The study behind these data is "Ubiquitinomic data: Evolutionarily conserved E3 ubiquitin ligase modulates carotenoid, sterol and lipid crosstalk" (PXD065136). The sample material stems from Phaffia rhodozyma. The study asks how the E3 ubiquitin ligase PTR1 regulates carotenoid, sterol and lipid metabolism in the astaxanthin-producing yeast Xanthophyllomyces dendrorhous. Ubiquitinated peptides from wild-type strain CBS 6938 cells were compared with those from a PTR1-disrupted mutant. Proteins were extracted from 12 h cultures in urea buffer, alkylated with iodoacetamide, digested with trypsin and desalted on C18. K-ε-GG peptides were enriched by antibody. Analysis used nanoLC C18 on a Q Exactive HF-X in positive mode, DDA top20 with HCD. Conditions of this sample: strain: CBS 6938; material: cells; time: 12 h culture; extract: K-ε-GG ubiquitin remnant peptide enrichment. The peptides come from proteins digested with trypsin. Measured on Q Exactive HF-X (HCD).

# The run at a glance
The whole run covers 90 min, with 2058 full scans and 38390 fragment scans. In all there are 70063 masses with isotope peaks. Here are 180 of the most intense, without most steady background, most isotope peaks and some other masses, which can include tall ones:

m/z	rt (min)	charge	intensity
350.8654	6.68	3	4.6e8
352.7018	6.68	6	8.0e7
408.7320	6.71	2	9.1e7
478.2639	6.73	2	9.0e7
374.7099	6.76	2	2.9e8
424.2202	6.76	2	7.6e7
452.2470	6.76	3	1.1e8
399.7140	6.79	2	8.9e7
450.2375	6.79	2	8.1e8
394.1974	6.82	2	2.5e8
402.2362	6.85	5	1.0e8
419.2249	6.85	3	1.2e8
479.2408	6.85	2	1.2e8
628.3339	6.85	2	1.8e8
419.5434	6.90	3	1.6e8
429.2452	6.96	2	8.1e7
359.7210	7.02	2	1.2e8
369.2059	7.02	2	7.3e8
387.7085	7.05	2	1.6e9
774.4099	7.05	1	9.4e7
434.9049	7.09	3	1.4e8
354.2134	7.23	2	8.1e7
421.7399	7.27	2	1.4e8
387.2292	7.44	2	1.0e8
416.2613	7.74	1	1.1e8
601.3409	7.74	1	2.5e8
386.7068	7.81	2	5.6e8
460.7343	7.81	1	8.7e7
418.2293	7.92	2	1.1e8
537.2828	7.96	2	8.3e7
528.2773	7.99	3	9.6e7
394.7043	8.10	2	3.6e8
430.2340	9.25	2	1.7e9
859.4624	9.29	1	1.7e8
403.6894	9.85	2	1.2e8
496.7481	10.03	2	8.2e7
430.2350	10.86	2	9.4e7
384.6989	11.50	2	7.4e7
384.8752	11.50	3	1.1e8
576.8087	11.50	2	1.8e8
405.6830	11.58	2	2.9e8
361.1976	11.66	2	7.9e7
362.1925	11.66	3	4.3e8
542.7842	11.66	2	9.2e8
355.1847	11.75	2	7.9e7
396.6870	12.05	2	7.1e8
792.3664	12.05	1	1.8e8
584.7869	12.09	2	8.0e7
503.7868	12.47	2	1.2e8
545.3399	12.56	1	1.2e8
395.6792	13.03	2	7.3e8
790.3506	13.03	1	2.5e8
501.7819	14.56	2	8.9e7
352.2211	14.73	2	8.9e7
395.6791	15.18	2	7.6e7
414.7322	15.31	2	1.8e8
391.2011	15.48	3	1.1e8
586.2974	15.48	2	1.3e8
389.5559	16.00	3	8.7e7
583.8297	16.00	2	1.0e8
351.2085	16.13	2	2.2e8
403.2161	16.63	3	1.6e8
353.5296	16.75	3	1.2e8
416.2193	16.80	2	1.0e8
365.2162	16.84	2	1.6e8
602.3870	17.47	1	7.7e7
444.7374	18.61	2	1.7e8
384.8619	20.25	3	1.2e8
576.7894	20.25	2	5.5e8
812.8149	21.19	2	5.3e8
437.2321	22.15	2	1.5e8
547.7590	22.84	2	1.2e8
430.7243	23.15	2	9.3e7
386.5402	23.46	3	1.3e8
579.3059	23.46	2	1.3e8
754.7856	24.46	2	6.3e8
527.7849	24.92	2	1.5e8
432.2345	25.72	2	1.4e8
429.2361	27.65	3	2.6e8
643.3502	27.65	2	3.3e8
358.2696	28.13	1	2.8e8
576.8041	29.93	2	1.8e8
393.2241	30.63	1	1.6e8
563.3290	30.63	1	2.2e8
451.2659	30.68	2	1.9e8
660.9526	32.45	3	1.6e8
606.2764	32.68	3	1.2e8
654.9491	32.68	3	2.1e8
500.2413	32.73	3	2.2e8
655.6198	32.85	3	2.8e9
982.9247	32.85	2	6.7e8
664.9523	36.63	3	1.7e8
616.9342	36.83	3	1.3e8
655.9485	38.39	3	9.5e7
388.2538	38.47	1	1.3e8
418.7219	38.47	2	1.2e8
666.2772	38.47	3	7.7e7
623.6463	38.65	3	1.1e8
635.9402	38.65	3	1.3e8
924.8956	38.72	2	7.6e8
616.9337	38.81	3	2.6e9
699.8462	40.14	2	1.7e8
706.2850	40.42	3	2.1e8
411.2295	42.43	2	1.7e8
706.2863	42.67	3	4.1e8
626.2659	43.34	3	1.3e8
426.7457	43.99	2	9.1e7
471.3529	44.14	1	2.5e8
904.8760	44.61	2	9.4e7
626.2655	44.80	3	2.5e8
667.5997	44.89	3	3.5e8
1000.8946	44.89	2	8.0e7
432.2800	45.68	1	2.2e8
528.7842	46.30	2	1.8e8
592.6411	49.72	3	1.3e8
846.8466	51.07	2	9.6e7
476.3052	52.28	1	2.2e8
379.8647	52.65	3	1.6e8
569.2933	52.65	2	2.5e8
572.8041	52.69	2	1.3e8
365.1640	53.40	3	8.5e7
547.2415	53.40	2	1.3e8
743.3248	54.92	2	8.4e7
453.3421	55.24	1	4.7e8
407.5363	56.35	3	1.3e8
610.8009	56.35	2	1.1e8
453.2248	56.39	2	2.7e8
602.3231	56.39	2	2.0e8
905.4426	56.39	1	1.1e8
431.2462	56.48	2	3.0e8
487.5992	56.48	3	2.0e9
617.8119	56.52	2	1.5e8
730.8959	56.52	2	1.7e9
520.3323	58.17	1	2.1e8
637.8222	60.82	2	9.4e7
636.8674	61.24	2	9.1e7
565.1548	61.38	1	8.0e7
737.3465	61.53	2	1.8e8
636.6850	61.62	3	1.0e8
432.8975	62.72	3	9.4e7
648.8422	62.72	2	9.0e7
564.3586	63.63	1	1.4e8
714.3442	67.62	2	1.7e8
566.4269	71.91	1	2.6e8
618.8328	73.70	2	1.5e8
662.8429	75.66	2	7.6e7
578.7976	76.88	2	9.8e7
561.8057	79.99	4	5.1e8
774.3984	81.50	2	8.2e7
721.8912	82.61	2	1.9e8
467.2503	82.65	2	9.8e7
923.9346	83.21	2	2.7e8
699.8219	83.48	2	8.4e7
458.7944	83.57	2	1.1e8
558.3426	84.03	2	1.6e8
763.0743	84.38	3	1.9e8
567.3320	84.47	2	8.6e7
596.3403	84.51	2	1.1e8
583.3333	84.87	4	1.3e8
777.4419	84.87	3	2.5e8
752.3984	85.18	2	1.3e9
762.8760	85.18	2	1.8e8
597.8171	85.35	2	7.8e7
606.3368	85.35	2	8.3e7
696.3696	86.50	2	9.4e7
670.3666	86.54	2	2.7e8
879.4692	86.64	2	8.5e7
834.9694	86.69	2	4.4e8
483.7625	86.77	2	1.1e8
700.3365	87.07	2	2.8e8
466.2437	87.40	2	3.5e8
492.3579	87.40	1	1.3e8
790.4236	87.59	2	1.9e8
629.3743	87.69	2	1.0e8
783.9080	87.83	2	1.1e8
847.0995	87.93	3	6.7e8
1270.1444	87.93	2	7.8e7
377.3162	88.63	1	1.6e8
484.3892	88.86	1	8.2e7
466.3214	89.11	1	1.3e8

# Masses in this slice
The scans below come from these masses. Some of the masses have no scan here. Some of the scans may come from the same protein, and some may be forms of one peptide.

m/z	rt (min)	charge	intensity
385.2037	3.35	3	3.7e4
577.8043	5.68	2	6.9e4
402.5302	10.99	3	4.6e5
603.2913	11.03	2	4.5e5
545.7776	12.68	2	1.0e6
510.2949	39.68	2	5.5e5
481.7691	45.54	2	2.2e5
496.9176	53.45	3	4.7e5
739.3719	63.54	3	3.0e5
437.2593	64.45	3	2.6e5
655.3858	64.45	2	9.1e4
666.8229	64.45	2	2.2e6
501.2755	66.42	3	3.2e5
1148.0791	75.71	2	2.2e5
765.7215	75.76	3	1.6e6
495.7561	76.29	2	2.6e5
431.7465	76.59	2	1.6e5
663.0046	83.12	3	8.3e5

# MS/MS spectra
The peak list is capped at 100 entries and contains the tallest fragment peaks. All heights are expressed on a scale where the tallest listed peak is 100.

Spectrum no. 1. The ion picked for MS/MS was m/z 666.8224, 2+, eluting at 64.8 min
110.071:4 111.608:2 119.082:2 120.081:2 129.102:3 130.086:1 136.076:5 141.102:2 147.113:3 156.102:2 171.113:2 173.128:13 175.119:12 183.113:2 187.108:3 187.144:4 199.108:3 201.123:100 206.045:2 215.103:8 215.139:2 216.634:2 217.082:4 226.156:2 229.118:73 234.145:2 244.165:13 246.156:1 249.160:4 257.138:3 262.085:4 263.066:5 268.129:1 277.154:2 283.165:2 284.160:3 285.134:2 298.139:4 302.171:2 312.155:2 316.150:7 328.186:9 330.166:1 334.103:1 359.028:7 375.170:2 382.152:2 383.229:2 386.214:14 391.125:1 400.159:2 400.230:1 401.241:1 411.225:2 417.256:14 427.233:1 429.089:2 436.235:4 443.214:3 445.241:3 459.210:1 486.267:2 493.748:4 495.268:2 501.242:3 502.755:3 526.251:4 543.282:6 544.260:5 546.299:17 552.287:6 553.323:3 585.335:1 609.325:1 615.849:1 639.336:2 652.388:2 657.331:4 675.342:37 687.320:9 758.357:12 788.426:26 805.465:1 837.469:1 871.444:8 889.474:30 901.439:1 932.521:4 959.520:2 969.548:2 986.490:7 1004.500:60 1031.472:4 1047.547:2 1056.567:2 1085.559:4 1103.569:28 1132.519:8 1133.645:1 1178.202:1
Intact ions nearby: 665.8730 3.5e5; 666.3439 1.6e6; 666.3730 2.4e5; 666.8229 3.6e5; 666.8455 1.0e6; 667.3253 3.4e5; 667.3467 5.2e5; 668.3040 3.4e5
Call: TVTC[Carbamidomethyl]LAWDGPGR
Certainty: 0.99
Protein: Conserved WD40 repeat-containing protein (A0A0F7SKH4, Phaffia rhodozyma)
Interpreted peaks: 173.128: a2 | 175.119: y1 | 183.113: b2-H2O | 201.123: b2 | 284.160: b3-H2O | 302.171: b3 | 375.170: internal TC[Carbamidomethyl]L | 386.214: y4 | 501.242: y5 | 687.320: y6 | 758.357: y7 | 871.444: y8 | 1031.472: y9 | 1132.519: y10

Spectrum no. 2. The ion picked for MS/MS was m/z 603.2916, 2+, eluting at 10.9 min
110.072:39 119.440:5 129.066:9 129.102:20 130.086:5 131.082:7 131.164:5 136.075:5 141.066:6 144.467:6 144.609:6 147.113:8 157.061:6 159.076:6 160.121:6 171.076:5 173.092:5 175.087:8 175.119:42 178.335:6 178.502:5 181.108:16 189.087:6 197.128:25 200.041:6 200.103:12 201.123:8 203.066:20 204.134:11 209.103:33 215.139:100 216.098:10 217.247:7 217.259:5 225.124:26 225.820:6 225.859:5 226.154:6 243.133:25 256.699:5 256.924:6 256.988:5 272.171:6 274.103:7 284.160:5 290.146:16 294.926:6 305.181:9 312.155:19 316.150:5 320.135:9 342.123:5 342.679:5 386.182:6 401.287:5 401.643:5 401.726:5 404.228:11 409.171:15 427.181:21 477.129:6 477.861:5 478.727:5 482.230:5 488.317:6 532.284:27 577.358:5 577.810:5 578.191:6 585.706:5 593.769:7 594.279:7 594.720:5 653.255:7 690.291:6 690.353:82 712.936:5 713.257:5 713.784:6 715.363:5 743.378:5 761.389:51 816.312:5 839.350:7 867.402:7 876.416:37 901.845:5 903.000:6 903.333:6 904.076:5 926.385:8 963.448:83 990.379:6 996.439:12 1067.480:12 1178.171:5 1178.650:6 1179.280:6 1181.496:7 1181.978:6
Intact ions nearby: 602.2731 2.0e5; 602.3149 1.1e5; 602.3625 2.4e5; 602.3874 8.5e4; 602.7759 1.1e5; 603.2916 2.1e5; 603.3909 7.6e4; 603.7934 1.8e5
Call: ELSDASAK[GG]DR
Certainty: 0.99
Protein: Uncharacterized protein (A0A0F7SYW9, Phaffia rhodozyma)
Interpreted peaks: 131.082: internal AS-CO | 141.066: internal AS-H2O | 159.076: internal AS | 175.119: y1 | 201.123: internal LS | 203.066: internal SD | 215.139: a2 | 225.124: b2-H2O | 243.133: b2 | 274.103: internal SDA | 290.146: y2 | 312.155: b3-H2O | 316.150: internal LSD | 427.181: b4-H2O | 482.230: y8^2 | 532.284: y3 | 690.353: y5 | 743.378: y6-H2O | 761.389: y6 | 876.416: y7 | 963.448: y8

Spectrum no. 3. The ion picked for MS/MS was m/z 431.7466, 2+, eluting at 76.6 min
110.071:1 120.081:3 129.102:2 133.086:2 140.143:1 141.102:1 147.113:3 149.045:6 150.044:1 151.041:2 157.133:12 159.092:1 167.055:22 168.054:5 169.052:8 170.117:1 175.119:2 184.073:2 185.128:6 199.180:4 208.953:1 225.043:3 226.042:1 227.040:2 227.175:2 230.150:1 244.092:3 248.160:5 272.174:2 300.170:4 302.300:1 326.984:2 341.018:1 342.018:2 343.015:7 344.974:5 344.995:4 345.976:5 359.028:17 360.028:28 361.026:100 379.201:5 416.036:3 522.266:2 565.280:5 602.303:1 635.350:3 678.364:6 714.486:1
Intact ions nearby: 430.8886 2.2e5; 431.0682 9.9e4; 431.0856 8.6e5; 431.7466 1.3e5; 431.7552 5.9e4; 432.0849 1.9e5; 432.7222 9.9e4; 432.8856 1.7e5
Call: ALLWMTK
Certainty: 0.90
Protein: GTP cyclohydrolase 1 (A0A0F7SKT5, Phaffia rhodozyma)
Interpreted peaks: 129.102: y1-H2O | 147.113: y1 | 157.133: a2 | 159.092: immonium W | 185.128: b2 | 230.150: y2-H2O | 248.160: y2 | 379.201: y3 | 565.280: y4 | 678.364: y5

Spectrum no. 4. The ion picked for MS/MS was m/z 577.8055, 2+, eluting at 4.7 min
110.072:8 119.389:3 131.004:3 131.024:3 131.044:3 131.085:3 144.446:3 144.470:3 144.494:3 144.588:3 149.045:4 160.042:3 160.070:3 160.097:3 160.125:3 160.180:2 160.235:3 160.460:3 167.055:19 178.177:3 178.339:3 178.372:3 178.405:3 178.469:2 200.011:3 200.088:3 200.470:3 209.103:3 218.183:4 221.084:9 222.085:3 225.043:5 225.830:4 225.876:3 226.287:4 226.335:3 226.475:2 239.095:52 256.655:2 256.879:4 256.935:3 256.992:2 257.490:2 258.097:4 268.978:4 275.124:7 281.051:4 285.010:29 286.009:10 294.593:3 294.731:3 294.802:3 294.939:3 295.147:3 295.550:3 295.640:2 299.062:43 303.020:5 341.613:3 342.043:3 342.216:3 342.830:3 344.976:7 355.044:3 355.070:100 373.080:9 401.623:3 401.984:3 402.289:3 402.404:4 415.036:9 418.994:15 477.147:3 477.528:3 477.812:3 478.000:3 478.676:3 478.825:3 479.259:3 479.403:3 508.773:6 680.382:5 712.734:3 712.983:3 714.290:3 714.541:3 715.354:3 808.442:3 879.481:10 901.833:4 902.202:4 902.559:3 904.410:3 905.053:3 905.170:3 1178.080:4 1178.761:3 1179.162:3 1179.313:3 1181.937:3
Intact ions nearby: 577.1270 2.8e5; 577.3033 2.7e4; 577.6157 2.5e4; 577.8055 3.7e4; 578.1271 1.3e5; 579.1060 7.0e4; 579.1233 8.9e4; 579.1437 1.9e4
Call: unassigned

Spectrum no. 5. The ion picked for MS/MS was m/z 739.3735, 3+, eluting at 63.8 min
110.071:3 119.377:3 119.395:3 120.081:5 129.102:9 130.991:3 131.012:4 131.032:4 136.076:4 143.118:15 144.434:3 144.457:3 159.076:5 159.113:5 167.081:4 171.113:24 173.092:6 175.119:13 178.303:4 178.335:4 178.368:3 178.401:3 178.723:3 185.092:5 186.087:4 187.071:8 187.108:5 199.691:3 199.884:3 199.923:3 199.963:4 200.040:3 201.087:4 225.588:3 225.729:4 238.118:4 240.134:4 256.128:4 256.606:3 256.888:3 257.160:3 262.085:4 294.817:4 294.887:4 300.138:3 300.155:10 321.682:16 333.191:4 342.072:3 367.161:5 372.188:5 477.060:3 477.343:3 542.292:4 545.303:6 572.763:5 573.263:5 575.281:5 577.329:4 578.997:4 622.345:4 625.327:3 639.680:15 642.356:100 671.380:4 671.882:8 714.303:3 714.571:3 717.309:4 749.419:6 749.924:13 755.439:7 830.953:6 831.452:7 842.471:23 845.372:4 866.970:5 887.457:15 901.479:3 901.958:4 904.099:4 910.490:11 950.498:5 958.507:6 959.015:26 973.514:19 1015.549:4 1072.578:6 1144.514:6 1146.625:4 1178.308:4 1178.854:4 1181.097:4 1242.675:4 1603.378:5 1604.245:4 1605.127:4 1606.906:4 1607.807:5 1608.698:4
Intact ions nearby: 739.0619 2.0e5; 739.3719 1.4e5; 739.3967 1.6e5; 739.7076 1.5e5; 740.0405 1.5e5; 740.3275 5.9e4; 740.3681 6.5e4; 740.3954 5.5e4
Call: DALK[GG]ESNSGQVMSIPSSPVR
Certainty: 0.99
Protein: Predicted transporter (Major facilitator superfamily) (A0A0F7SP39, Phaffia rhodozyma)
Interpreted peaks: 159.076: a2 | 175.119: y1 | 187.071: b2 | 257.160: y2-NH3 | 300.155: b3 | 321.682: y6^2 | 372.188: internal SGQV | 542.292: b4 | 545.303: y5 | 572.763: b10^2 | 573.263: internal K[GG]ESN | 625.327: y6-NH3 | 642.356: y6 | 755.439: y7 | 842.471: y8 | 973.514: y9 | 1072.578: y10 | 1144.514: b10

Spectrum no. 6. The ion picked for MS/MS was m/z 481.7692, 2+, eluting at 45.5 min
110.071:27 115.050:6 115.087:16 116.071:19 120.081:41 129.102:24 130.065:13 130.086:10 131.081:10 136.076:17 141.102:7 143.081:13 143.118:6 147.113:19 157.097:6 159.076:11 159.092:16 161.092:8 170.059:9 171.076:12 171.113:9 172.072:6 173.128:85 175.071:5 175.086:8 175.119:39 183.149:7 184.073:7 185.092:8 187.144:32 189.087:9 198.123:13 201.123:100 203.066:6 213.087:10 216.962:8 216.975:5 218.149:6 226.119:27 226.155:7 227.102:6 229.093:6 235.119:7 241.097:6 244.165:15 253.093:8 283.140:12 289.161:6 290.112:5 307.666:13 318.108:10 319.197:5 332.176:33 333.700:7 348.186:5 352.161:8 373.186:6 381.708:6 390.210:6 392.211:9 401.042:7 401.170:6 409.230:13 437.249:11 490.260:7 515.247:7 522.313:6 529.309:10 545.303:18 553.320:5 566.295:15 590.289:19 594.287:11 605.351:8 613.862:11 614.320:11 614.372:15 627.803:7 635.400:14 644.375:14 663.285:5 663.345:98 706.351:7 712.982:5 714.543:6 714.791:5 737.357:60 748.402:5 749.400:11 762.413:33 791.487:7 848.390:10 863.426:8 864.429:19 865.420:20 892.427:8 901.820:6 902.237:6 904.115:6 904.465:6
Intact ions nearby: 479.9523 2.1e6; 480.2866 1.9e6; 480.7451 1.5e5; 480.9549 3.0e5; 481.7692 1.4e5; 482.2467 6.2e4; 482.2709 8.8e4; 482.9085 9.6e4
Call: TVVPEVYR
Certainty: 0.70
Other possibilities: none of these (prob. 0.30)
Protein: Predicted transporter (Major facilitator superfamily) (A0A0F7SP39, Phaffia rhodozyma), if the peptide is right
Interpreted peaks: 136.076: immonium Y | 173.128: a2 | 175.119: y1 | 201.123: b2 | 332.176: y5^2 | 381.708: y6^2 | 437.249: y3 | 566.295: y4 | 663.345: y5 | 762.413: y6

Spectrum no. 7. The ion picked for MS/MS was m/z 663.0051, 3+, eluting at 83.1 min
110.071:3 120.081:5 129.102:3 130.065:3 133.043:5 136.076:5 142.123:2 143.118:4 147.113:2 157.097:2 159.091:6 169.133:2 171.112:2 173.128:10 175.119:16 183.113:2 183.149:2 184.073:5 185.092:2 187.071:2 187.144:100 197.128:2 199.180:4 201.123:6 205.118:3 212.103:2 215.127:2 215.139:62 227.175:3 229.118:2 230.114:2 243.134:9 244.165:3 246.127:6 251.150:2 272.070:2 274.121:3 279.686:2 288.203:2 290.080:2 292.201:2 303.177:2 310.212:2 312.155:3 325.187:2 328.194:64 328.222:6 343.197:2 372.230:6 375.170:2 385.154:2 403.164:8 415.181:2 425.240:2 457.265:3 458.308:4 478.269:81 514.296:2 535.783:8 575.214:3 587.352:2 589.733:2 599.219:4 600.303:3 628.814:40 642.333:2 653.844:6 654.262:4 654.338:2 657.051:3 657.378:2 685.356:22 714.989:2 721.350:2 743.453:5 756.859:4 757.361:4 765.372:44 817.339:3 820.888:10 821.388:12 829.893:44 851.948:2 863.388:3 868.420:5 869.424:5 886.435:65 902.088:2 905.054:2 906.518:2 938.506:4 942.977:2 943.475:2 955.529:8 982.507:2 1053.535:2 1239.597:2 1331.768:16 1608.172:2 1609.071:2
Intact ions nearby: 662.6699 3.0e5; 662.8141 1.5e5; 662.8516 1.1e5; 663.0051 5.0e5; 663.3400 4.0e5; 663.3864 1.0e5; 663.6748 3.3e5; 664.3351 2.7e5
Call: TLLEC[Carbamidomethyl]IGEDPDREGLLR at M+1
Certainty: 0.99
Protein: GTP cyclohydrolase 1 (A0A0F7SKT5, Phaffia rhodozyma)
Interpreted peaks: 133.043: immonium C(cam) | 143.118: internal IG-CO | 171.112: internal IG | 175.119: y1 | 187.071: internal GE | 187.144: a2 | 197.128: b2-H2O | 199.180: internal LL-CO | 215.139: b2 | 227.175: internal LL | 243.134: internal LE | 246.127: internal C[Carbamidomethyl]I-CO | 272.070: internal EC[Carbamidomethyl]-H2O | 274.121: internal C[Carbamidomethyl]I | 288.203: y2 | 290.080: internal EC[Carbamidomethyl] | 310.212: b3-H2O | 328.222: b3 | 372.230: y6^2 | 385.154: internal LEC[Carbamidomethyl]-H2O | 403.164: internal LEC[Carbamidomethyl] | 415.181: internal IGED | 457.265: b4 | 458.308: y4 | 478.269: y8^2 | 535.783: y9^2 | 587.352: y5 | 600.303: y10^2 | 628.814: y11^2 | 685.356: y12^2 | 743.453: y6 | 756.859: y13-NH3^2 | 757.361: y13-NH3^2 isotope | 765.372: y13^2 | 820.888: y14-H2O^2 | 821.388: y14-H2O^2 isotope | 829.893: y14^2 | 886.435: y15^2 | 938.506: y8-NH3 | 942.977: y16^2 | 943.475: y16^2 isotope | 955.529: y8 | 1053.535: y9-NH3 | 1239.597: y11-NH3

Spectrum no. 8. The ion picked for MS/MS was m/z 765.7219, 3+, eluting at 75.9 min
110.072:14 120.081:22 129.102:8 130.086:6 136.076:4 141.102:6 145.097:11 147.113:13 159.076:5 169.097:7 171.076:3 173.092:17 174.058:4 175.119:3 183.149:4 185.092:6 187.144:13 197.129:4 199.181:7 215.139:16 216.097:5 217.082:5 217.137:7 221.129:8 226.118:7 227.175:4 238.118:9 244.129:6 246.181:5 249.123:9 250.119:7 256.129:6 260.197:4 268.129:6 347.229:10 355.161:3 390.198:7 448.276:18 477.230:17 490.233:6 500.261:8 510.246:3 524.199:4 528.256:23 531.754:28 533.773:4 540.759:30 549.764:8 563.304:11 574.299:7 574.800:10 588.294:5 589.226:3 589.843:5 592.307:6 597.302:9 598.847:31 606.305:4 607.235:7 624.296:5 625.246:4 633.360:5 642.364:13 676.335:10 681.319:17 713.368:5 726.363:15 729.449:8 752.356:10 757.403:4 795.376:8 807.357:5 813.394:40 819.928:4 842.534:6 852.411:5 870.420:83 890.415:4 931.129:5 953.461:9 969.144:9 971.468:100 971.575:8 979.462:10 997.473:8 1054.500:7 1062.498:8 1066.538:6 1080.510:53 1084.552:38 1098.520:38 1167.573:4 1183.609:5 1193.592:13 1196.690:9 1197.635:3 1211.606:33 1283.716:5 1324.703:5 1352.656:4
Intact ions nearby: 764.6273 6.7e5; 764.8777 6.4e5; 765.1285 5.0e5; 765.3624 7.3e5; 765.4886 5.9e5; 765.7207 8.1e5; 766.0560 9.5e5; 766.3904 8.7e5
Call: TAAFHPTSPSTIITGSYDTTVK
Certainty: 0.99
Protein: Conserved WD40 repeat-containing protein (A0A0F7SKH4, Phaffia rhodozyma)
Interpreted peaks: 110.072: immonium H | 120.081: immonium F | 129.102: y1-H2O | 130.086: y1-NH3 | 136.076: immonium Y | 145.097: a2 | 147.113: y1 | 159.076: internal TG | 173.092: b2 | 185.092: internal SP | 187.144: internal TI-CO | 197.129: internal TI-H2O | 199.181: internal II-CO | 215.139: internal TI | 217.082: internal DT | 226.118: b3-H2O | 227.175: internal II | 244.129: b3 | 246.181: y2 | 347.229: y3 | 448.276: y4 | 477.230: y9-H2O^2 | 490.233: b10-H2O^2 | 500.261: a5 | 510.246: b5-H2O | 528.256: b5 | 533.773: y10-H2O^2 | 540.759: b11-H2O^2 | 549.764: b11^2 | 563.304: y5 | 597.302: b12-H2O^2 | 606.305: b12^2 | 713.368: b14^2 | 726.363: b7 | 795.376: b8-H2O | 813.394: b8 | 852.411: y8-H2O | 870.420: y8 | 953.461: y9-H2O | 971.468: y9 | 979.462: b10-H2O | 997.473: b10 | 1066.538: y10-H2O | 1080.510: b11-H2O | 1084.552: y10 | 1098.520: b11 | 1183.609: a12 | 1193.592: b12-H2O | 1197.635: y11 | 1211.606: b12

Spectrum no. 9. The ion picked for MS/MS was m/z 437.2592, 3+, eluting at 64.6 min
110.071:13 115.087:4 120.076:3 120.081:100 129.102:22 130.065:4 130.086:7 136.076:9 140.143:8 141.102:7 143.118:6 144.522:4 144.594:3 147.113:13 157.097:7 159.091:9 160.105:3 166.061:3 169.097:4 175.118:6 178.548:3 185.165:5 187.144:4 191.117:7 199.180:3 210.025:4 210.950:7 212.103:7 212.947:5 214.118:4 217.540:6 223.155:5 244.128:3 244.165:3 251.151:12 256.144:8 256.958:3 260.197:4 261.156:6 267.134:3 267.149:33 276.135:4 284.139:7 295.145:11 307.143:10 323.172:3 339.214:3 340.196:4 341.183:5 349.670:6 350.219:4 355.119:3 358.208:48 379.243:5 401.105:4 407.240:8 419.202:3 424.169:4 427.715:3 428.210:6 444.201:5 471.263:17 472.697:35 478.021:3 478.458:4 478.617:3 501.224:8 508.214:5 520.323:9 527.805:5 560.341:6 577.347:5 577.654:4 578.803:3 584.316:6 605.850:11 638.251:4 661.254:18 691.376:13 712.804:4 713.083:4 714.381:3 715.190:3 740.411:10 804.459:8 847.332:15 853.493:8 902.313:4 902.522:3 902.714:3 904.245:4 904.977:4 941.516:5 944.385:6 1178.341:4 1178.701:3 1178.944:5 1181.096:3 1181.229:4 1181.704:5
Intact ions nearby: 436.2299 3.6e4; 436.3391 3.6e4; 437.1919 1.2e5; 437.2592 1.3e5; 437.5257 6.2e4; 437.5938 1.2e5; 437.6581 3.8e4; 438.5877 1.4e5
Call: VGVIHIGYIPNK
Certainty: 0.99
Protein: GTP cyclohydrolase 1 (A0A0F7SKT5, Phaffia rhodozyma)
Interpreted peaks: 110.071: immonium H | 129.102: a2 | 130.086: y1-NH3 | 136.076: immonium Y | 147.113: y1 | 157.097: b2 | 244.128: y2-NH3 | 261.156: y2 | 340.196: y3-H2O | 341.183: y3-NH3 | 350.219: internal VIH | 358.208: y3 | 407.240: internal GVIH | 471.263: y8^2 | 527.805: y9^2 | 605.850: y11^2 | 691.376: y6 | 804.459: y7 | 941.516: y8

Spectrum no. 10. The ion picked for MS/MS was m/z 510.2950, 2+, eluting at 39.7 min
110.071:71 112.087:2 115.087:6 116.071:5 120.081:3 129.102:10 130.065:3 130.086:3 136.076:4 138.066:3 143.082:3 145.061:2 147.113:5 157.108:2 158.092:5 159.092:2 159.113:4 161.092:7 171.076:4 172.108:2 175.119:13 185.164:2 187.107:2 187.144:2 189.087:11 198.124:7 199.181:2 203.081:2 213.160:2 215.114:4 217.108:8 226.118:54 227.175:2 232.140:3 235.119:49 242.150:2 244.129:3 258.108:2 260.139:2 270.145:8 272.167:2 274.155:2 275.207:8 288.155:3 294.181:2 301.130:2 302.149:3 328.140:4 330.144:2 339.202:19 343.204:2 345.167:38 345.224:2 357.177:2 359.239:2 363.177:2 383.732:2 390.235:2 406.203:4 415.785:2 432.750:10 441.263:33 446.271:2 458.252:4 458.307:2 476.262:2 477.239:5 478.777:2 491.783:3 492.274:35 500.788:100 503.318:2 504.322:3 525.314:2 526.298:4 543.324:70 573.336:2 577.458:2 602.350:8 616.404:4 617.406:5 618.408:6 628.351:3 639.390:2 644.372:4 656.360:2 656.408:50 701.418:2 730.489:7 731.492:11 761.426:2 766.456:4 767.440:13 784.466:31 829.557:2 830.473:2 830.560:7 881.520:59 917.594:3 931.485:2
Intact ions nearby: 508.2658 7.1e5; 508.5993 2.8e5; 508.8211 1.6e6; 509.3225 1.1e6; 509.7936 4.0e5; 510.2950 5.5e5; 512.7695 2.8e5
Call: HPQLPTIGR at M+1
Certainty: 0.99
Protein: Conserved WD40 repeat-containing protein (A0A0F7SKH4, Phaffia rhodozyma)
Interpreted peaks: 110.071: immonium H | 112.087: immonium R-NH3 | 157.108: y1-H2O | 158.092: y1-NH3 | 175.119: y1 | 198.124: internal PQ-CO | 215.114: y2-NH3 | 217.108: b2-H2O | 226.118: internal PQ | 232.140: y2 | 235.119: b2 | 242.150: internal QL | 272.167: y5^2 | 339.202: internal PQL | 345.167: b3-H2O | 345.224: y3 | 363.177: b3 | 383.732: y7-H2O^2 | 432.750: y8-NH3^2 | 441.263: y8^2 | 446.271: y4 | 458.252: b4-H2O | 476.262: b4 | 500.788: prec-H2O^2 | 525.314: y5-H2O | 526.298: y5-NH3 | 543.324: y5 | 656.408: y6 | 766.456: y7-H2O | 767.440: y7-NH3 | 784.466: y7 | 881.520: y8

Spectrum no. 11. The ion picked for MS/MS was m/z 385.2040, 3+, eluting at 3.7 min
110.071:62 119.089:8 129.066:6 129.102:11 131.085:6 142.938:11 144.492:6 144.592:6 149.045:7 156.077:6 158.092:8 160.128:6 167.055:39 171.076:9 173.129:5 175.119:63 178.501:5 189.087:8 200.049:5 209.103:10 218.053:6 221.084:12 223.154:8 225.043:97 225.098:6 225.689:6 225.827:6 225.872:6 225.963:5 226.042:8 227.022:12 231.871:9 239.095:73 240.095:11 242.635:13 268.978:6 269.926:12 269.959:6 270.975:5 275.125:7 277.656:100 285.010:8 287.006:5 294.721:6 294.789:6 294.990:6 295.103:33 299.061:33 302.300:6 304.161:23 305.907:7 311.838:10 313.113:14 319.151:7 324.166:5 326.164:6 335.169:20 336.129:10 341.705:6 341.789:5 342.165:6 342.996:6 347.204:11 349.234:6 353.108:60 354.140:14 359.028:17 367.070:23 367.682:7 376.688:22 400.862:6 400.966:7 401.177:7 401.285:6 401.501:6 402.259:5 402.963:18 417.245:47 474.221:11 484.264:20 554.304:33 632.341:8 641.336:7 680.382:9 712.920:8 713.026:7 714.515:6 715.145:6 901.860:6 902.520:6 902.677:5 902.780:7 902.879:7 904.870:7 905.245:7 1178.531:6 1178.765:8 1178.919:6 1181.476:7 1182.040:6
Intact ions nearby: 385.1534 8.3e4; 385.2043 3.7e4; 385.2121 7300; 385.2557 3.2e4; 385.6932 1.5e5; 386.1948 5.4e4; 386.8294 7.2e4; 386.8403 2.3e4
Call: HHAQPVHATR
Certainty: 0.90
Protein: Conserved WD40 repeat-containing protein (A0A0F7SKH4, Phaffia rhodozyma)
Interpreted peaks: 110.071: immonium H | 158.092: y1-NH3 | 175.119: y1 | 242.635: y4^2 | 275.125: b2 | 347.204: y3 | 474.221: b4 | 484.264: y4 | 680.382: y6

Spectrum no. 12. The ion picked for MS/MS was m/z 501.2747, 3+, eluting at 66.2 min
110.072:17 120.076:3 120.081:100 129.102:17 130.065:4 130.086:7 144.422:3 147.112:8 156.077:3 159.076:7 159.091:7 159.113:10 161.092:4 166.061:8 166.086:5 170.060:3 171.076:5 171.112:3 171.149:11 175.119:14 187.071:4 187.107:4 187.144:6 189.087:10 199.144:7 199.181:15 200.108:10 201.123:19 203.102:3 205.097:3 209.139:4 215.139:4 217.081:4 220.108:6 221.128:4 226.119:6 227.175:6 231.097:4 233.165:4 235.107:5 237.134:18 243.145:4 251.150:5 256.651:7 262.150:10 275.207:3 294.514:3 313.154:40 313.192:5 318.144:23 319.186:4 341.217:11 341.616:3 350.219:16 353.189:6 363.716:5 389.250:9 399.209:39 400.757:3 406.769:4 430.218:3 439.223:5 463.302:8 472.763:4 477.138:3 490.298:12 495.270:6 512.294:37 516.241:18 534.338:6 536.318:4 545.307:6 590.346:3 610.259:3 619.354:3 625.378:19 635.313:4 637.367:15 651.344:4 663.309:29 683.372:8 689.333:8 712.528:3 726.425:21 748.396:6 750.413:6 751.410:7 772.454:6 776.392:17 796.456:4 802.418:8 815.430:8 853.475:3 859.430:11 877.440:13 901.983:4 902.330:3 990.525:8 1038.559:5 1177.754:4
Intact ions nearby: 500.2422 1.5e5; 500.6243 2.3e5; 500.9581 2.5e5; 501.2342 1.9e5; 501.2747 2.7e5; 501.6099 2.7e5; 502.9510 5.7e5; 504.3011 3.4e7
Call: TREEFLTLIHSR
Certainty: 0.99
Protein: GTP cyclohydrolase 1 (A0A0F7SKT5, Phaffia rhodozyma)
Interpreted peaks: 110.072: immonium H | 120.081: immonium F | 175.119: y1 | 187.144: internal LT-CO | 199.181: internal LI-CO | 200.108: y3^2 | 215.139: internal LT | 227.175: internal LI | 251.150: internal IH | 256.651: y4^2 | 262.150: y2 | 313.192: y5^2 | 363.716: y6^2 | 399.209: y3 | 430.218: b7-H2O^2 | 439.223: b7^2 | 495.270: prec-H2O^3 | 512.294: y4 | 516.241: b4 | 625.378: y5 | 635.313: a5 | 663.309: b5 | 726.425: y6 | 748.396: a6 | 751.410: prec^2 | 776.392: b6 | 859.430: b7-H2O | 877.440: b7 | 990.525: b8
Probably mixed in: VHLIATDIFTNKK, charge 3, m/z 500.62; its peaks: 147.112: y1 | 237.134: b2 | 275.207: y2 | 350.219: b3 | 389.250: y3 | 463.302: b4 | 490.298: y4 | 534.338: b5 | 637.367: y5 | 750.413: b7

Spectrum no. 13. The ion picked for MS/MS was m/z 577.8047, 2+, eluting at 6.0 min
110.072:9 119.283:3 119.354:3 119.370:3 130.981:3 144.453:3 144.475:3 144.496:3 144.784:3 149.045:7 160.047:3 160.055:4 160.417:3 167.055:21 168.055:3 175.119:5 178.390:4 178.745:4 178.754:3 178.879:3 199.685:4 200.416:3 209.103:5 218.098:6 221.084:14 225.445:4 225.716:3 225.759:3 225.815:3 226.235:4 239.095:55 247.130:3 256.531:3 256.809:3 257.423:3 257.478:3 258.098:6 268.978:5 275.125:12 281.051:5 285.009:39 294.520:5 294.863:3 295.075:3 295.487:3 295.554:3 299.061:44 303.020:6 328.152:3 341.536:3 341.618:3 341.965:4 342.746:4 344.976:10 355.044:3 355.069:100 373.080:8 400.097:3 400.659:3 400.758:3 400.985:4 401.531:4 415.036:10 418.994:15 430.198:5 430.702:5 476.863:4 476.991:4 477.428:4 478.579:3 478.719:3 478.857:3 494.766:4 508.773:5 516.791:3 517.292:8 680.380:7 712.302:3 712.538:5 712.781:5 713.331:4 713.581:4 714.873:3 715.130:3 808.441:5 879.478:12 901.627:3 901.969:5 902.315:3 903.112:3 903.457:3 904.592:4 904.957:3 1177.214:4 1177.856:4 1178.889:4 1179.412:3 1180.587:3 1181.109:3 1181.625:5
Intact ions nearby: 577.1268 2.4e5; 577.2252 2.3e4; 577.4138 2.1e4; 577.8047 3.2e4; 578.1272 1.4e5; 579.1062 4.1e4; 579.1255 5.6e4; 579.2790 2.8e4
Call: HHAQPVHATR at M+1
Certainty: 0.65
Other possibilities: none of these (prob. 0.35)
Protein: Conserved WD40 repeat-containing protein (A0A0F7SKH4, Phaffia rhodozyma), if the peptide is right
Interpreted peaks: 110.072: immonium H | 175.119: y1 | 247.130: a2 | 275.125: b2 | 328.152: b3-H2O | 508.773: y9^2 | 680.380: y6 | 808.441: y7 | 879.478: y8

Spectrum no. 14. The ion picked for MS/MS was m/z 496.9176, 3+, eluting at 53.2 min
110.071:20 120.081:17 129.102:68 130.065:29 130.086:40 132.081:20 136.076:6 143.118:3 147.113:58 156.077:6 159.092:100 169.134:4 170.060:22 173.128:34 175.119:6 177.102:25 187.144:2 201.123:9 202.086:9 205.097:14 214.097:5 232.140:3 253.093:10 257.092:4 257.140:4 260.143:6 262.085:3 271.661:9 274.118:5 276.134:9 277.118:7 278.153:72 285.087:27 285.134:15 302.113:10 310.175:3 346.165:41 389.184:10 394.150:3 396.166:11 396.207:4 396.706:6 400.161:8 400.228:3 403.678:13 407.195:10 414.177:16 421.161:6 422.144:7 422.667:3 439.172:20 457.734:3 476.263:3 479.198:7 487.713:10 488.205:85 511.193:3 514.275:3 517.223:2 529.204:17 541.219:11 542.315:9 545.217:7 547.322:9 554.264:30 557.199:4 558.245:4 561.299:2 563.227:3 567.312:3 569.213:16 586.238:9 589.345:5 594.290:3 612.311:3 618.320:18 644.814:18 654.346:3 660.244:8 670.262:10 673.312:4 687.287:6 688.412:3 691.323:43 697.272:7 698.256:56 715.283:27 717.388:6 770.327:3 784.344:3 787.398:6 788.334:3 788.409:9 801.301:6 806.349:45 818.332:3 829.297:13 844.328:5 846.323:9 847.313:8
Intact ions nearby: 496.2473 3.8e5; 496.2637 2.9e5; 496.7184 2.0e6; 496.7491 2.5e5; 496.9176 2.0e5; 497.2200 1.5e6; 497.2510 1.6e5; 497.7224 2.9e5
Compared with scan 1, the neutral mass is about 156.10 Da heavier. The peaks in common include scan 1's b2 and y1. Moved by the same mass: scan 1's y4 to 542.315 (y5 here).
Call: TVTC[Carbamidomethyl]LAWDGPGRR
Certainty: 0.60
Other possibilities: none of these (prob. 0.40)
Protein: Conserved WD40 repeat-containing protein (A0A0F7SKH4, Phaffia rhodozyma), if the peptide is right
Interpreted peaks: 159.092: immonium W | 173.128: a2 | 175.119: y1 | 201.123: b2 | 271.661: y5^2 | 457.734: y8^2 | 514.275: y9^2 | 542.315: y5 | 594.290: y10^2 | 644.814: y11^2

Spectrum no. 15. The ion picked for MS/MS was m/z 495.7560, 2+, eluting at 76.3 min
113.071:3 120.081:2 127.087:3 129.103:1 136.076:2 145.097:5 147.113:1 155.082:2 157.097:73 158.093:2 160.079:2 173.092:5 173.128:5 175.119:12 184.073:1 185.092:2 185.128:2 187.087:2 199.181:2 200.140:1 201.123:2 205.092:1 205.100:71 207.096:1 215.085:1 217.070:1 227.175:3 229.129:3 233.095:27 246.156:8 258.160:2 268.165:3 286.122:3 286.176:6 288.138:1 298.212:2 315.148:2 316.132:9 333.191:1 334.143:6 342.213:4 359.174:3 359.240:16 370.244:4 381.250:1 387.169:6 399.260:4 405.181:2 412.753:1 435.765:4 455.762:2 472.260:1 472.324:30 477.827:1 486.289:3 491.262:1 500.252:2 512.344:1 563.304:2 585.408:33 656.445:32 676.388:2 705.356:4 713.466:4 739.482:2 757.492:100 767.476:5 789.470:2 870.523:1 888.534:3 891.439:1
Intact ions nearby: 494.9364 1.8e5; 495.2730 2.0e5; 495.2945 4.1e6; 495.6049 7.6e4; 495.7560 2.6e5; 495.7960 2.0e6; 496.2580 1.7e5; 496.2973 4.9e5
Call: VWDVASWK
Certainty: 0.90
Protein: Conserved WD40 repeat-containing protein (A0A0F7SKH4, Phaffia rhodozyma)
Interpreted peaks: 129.103: y1-H2O | 147.113: y1 | 258.160: a2 | 333.191: y2 | 491.262: y4 | 500.252: b4 | 705.356: y6 | 891.439: y7
Probably mixed in: TMTALLLAR, charge 2, m/z 495.29; its peaks: 175.119: y1 | 233.095: b2 | 246.156: y2 | 334.143: b3 | 359.240: y3 | 405.181: b4 | 472.324: y4 | 585.408: y5 | 656.445: y6 | 757.492: y7 | 888.534: y8

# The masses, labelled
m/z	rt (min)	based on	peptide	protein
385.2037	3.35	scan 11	HHAQPVHATR	Conserved WD40 repeat-containing protein (A0A0F7SKH4)
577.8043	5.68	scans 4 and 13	HHAQPVHATR at M+1 (uncertain)	Conserved WD40 repeat-containing protein (A0A0F7SKH4), if the peptide is right
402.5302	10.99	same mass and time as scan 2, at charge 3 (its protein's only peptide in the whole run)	ELSDASAK[GG]DR	Uncharacterized protein (A0A0F7SYW9) (rests on one peptide)
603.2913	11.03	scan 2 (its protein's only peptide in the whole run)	ELSDASAK[GG]DR	Uncharacterized protein (A0A0F7SYW9) (rests on one peptide)
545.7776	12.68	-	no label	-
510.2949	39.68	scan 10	HPQLPTIGR at M+1	Conserved WD40 repeat-containing protein (A0A0F7SKH4)
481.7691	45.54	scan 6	TVVPEVYR (uncertain)	Predicted transporter (Major facilitator superfamily) (A0A0F7SP39), if the peptide is right
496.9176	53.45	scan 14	TVTC[Carbamidomethyl]LAWDGPGRR (uncertain)	Conserved WD40 repeat-containing protein (A0A0F7SKH4), if the peptide is right
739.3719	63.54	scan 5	DALK[GG]ESNSGQVMSIPSSPVR	Predicted transporter (Major facilitator superfamily) (A0A0F7SP39)
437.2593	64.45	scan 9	VGVIHIGYIPNK	GTP cyclohydrolase 1 (A0A0F7SKT5)
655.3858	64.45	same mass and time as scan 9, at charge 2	VGVIHIGYIPNK	GTP cyclohydrolase 1 (A0A0F7SKT5)
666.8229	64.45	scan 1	TVTC[Carbamidomethyl]LAWDGPGR	Conserved WD40 repeat-containing protein (A0A0F7SKH4)
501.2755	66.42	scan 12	TREEFLTLIHSR	GTP cyclohydrolase 1 (A0A0F7SKT5)
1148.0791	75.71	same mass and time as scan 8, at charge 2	TAAFHPTSPSTIITGSYDTTVK	Conserved WD40 repeat-containing protein (A0A0F7SKH4)
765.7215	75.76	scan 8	TAAFHPTSPSTIITGSYDTTVK	Conserved WD40 repeat-containing protein (A0A0F7SKH4)
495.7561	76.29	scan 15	VWDVASWK	Conserved WD40 repeat-containing protein (A0A0F7SKH4)
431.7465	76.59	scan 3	ALLWMTK	GTP cyclohydrolase 1 (A0A0F7SKT5)
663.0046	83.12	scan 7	TLLEC[Carbamidomethyl]IGEDPDREGLLR at M+1	GTP cyclohydrolase 1 (A0A0F7SKT5)

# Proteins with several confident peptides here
- Scans 1, 8, 10, 11 and 15: 5 peptides of Conserved WD40 repeat-containing protein (A0A0F7SKH4, Phaffia rhodozyma). These scans cover residues 12-20, 121-130, 171-192, 253-264 and 277-284 of its 548 residues. Scans 13 and 14 may belong here too.
- Scans 3, 7, 9 and 12: 4 peptides of GTP cyclohydrolase 1 (A0A0F7SKT5, Phaffia rhodozyma). These scans cover residues 194-210, 218-224, 266-277 and 357-368 of its 370 residues.